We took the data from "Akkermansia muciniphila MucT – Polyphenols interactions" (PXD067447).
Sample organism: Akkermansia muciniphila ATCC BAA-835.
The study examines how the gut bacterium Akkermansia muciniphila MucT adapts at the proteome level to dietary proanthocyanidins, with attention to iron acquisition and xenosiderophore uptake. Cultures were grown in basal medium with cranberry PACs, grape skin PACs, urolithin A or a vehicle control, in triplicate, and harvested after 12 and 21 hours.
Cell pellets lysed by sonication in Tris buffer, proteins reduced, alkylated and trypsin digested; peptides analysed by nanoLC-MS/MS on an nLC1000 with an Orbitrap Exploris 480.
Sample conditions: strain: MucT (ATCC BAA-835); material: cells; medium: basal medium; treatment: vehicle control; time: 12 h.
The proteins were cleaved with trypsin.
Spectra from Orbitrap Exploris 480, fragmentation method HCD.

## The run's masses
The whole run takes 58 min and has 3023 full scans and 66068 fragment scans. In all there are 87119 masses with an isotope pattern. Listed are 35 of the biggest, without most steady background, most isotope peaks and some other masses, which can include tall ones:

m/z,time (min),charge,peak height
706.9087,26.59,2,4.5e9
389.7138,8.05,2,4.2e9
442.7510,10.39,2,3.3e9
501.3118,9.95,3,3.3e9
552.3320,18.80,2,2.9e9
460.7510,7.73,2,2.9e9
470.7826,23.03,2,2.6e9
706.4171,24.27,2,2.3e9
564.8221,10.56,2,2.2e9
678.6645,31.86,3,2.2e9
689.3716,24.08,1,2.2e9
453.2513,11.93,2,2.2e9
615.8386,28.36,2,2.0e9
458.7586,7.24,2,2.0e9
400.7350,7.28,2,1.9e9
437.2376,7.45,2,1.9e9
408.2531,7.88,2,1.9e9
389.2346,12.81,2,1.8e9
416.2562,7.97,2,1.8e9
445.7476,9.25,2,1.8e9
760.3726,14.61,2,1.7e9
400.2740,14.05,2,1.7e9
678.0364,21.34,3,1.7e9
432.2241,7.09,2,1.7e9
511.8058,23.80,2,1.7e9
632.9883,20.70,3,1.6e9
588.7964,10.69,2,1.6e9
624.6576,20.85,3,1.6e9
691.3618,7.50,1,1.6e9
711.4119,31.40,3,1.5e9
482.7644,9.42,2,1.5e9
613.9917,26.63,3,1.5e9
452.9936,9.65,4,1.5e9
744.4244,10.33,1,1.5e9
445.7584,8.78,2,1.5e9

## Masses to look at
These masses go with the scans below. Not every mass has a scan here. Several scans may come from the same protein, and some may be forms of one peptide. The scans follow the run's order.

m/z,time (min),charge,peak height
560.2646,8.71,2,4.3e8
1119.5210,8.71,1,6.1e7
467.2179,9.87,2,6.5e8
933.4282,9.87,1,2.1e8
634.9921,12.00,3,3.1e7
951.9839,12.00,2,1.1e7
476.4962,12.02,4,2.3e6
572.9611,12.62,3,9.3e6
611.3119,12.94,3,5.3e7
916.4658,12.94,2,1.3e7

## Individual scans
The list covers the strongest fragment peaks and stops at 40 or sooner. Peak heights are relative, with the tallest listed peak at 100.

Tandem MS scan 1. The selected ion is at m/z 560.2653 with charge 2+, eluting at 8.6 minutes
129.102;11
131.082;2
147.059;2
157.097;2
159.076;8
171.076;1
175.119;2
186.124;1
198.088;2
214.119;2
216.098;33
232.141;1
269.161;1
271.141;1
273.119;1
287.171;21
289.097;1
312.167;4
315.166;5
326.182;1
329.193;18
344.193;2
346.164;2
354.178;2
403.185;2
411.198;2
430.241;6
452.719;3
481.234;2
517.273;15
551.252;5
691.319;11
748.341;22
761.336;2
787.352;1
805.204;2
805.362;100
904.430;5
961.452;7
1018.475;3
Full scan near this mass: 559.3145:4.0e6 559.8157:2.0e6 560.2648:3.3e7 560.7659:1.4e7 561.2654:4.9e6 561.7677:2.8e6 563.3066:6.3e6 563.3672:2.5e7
Candidate: TGGVGGC[Propionamide]STPGR [0.90]
Source protein: Large ribosomal subunit protein uL3 (rplC, B2UMU0)
Assigned peaks: {"129.102": "int. GV-CO", "131.082": "a2", "157.097": "int. GV", "159.076": "b2", "175.119": "y1", "198.088": "b3-H2O", "214.119": "int. GGV", "216.098": "b3", "232.141": "y2", "271.141": "int. GGVG", "287.171": "a4", "289.097": "int. GGC[Propionamide]", "312.167": "y3-NH3", "315.166": "b4", "329.193": "y3", "346.164": "y6^2", "354.178": "b5-H2O", "403.185": "y8^2", "411.198": "b6-H2O", "430.241": "y4", "452.719": "y9^2", "481.234": "y10^2", "517.273": "y5", "691.319": "y6", "748.341": "y7", "787.352": "y8-H2O", "805.362": "y8", "904.430": "y9", "961.452": "y10", "1018.475": "y11"}

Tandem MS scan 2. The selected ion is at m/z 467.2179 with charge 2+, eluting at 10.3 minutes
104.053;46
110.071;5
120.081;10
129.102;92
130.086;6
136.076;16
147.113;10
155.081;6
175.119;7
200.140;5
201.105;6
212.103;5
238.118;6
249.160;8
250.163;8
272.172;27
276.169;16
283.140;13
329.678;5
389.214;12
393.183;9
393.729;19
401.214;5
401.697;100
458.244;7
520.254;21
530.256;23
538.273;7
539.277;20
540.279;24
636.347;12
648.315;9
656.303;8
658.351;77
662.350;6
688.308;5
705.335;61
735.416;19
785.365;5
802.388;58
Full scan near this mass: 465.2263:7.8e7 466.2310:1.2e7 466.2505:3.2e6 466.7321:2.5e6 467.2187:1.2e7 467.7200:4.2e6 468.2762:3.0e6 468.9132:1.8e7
Candidate: MPGQMGNAK [0.99]
Source protein: Large ribosomal subunit protein uL3 (rplC, B2UMU0)
Assigned peaks: {"104.053": "imm M", "129.102": "y1-H2O", "130.086": "y1-NH3", "147.113": "y1", "155.081": "int. PG", "200.140": "y2-H2O", "201.105": "a2", "283.140": "int. PGQ", "389.214": "y4", "393.183": "y8-NH3^2", "401.697": "y8^2", "520.254": "y5", "648.315": "y6", "688.308": "y7-NH3", "705.335": "y7", "785.365": "y8-NH3", "802.388": "y8"}

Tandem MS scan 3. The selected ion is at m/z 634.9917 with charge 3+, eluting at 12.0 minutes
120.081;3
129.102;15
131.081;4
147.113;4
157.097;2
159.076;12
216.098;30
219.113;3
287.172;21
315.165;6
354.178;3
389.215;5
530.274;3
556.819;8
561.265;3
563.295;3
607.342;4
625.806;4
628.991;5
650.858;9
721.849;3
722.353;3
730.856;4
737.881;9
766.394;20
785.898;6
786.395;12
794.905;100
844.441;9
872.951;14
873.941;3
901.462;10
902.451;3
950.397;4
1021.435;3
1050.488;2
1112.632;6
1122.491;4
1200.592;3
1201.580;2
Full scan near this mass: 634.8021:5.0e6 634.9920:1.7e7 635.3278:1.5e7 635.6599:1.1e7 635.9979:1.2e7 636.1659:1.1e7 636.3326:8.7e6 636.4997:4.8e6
Against scan 1, this peptide measures about 783.44 Da heavier. Recurring here: scan 1's b2, b3 and b4. Moved by the same mass, divided by the ion's charge: that scan's y3 to 1112.632 (y9 here), y6^2 to 737.881 (y12^2 here), y8^2 to 794.905 (y14^2 here), y9^2 to 844.441 (y15^2 here), y10^2 to 872.951 (y16^2 here).
Candidate: TGGVGGC[Propionamide]STPGRVWKNQK [0.90]
Source protein: Large ribosomal subunit protein uL3 (rplC, B2UMU0)
Assigned peaks: {"129.102": "y1-H2O", "131.081": "a2", "147.113": "y1", "157.097": "int. GV", "159.076": "b2", "216.098": "b3", "287.172": "a4", "315.165": "b4", "354.178": "b5-H2O", "389.215": "y3", "556.819": "y9^2", "563.295": "y15^3", "607.342": "y10^2", "628.991": "precursor-H2O^3", "650.858": "y11^2", "737.881": "y12^2", "766.394": "y13^2", "785.898": "y14-H2O^2", "786.395": "y14-NH3^2", "794.905": "y14^2", "844.441": "y15^2", "872.951": "y16^2", "901.462": "y17^2", "1112.632": "y9"}

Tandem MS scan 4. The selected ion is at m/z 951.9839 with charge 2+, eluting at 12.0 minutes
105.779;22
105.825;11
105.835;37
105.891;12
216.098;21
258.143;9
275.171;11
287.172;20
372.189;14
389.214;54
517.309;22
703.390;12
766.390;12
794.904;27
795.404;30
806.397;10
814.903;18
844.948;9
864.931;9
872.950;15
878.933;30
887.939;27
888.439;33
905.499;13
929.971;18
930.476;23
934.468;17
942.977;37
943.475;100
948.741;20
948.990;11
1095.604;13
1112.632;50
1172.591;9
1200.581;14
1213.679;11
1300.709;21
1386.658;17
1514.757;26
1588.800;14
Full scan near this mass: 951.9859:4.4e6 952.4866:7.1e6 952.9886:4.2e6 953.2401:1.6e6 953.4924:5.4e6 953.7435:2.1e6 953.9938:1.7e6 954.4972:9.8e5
The same neutral mass as scan 3, at another charge and at about the same time. Shared peaks include that scan's b3, y3, y9, y13^2, y14^2 and y16^2.
Candidate: TGGVGGC[Propionamide]STPGRVWKNQK [0.75]
Source protein: Large ribosomal subunit protein uL3 (rplC, B2UMU0), if the peptide is right
Assigned peaks: {"216.098": "b3", "258.143": "y2-NH3", "275.171": "y2", "372.189": "b5", "389.214": "y3", "517.309": "y4", "703.390": "y5", "766.390": "y13^2", "794.904": "y14^2", "795.404": "y14^2 M+1", "814.903": "b16^2", "872.950": "y16^2", "878.933": "b17^2", "942.977": "precursor-H2O^2", "943.475": "precursor-NH3^2", "1095.604": "y9-NH3", "1112.632": "y9", "1172.591": "a13", "1200.581": "b13", "1213.679": "y10", "1300.709": "y11", "1386.658": "b14", "1514.757": "b15", "1588.800": "y14"}

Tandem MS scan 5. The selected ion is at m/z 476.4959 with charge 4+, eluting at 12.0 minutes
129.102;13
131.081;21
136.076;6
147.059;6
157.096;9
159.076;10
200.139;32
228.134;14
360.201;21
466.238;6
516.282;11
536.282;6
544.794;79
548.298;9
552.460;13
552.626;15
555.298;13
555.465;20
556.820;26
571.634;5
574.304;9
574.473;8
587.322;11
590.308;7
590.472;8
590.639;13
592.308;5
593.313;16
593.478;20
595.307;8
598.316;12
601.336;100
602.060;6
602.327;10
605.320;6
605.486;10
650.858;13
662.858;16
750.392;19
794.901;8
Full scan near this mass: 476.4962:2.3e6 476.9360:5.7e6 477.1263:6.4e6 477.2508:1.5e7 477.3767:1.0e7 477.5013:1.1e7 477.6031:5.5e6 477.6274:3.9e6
Candidate: TGGVGGC[Propionamide]STPGRVWKNQK [0.40]
Source protein: Large ribosomal subunit protein uL3 (rplC, B2UMU0), if the peptide is right
Assigned peaks: {"129.102": "y1-H2O", "131.081": "a2", "159.076": "b2", "548.298": "y9-NH3^2", "556.820": "y9^2", "650.858": "y11^2", "794.901": "y14^2"}

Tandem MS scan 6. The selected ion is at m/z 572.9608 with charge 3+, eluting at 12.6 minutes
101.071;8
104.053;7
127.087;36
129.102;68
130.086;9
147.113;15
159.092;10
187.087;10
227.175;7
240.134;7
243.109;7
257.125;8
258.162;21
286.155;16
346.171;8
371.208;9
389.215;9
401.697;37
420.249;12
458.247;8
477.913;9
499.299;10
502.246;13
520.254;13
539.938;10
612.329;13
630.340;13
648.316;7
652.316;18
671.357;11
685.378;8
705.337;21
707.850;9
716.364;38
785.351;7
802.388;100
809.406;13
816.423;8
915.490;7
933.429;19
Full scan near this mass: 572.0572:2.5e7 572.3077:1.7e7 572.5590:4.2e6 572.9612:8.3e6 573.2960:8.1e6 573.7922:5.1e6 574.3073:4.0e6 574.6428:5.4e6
Compared with scan 2, the neutral mass is about 783.44 Da heavier. Shared peaks include that scan's y1, y4, y5, y6, y7, y8 and y8^2.
Candidate: VWKNQKMPGQMGNAK [0.99]
Source protein: Large ribosomal subunit protein uL3 (rplC, B2UMU0)
Assigned peaks: {"101.071": "imm Q", "104.053": "imm M", "129.102": "y1-H2O", "130.086": "y1-NH3", "147.113": "y1", "159.092": "imm W", "243.109": "int. NQ", "258.162": "a2", "286.155": "b2", "389.215": "y4", "401.697": "y8^2", "458.247": "b7^2", "477.913": "y13^3", "499.299": "int. KNQK", "502.246": "int. NQKM", "520.254": "y5", "539.938": "y14^3", "648.316": "y6", "652.316": "y12^2", "705.337": "y7", "707.850": "y13-NH3^2", "716.364": "y13^2", "802.388": "y8", "809.406": "y14^2", "915.490": "b7", "933.429": "y9"}

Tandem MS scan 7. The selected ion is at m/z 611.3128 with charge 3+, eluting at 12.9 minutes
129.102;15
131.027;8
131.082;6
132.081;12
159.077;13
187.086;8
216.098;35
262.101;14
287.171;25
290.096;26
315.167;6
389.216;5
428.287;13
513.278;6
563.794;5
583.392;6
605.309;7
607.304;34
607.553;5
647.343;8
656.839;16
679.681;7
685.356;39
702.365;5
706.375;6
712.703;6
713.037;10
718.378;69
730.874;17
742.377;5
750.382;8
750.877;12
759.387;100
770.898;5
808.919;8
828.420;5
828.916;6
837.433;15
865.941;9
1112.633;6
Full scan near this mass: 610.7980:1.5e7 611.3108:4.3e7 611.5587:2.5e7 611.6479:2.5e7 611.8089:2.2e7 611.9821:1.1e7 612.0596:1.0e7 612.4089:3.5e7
Relative to scan 3, the neutral mass is about 71.04 Da lighter. Shared peaks include that scan's b2, b3, b4, y3 and y9. Moved by the same mass, divided by the ion's charge: scan 3's y12^2 to 702.365, y13^2 to 730.874, y14^2 to 759.387, y15^2 to 808.919, y16^2 to 837.433.
Candidate: TGGVGGCSTPGRVWKNQK [0.90]
Source protein: Large ribosomal subunit protein uL3 (rplC, B2UMU0)
Assigned peaks: {"129.102": "y1-H2O", "131.082": "a2", "159.077": "b2", "216.098": "b3", "287.171": "a4", "315.167": "b4", "389.216": "y3", "605.309": "precursor-H2O^3", "702.365": "y12^2", "730.874": "y13^2", "750.382": "y14-H2O^2", "750.877": "y14-NH3^2", "759.387": "y14^2", "808.919": "y15^2", "828.420": "y16-H2O^2", "828.916": "y16-NH3^2", "837.433": "y16^2", "865.941": "y17^2", "1112.633": "y9"}

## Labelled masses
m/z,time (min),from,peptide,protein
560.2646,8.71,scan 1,TGGVGGC[Propionamide]STPGR,rplC
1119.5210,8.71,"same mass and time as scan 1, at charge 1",TGGVGGC[Propionamide]STPGR,rplC
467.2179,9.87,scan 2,MPGQMGNAK,rplC
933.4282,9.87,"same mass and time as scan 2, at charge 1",MPGQMGNAK,rplC
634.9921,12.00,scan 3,TGGVGGC[Propionamide]STPGRVWKNQK,rplC
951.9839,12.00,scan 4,TGGVGGC[Propionamide]STPGRVWKNQK (uncertain),"rplC, if the peptide is right"
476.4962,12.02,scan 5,TGGVGGC[Propionamide]STPGRVWKNQK (only a guess),"rplC, if the peptide is right"
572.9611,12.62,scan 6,VWKNQKMPGQMGNAK,rplC
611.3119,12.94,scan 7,TGGVGGCSTPGRVWKNQK,rplC
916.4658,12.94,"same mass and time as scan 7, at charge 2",TGGVGGCSTPGRVWKNQK,rplC

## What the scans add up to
- Scans 1, 2, 3, 6 and 7: 4 peptides of Large ribosomal subunit protein uL3 (rplC, B2UMU0). These scans cover residues 145-171 of its 211 residues. Scans 4 and 5 may belong here too.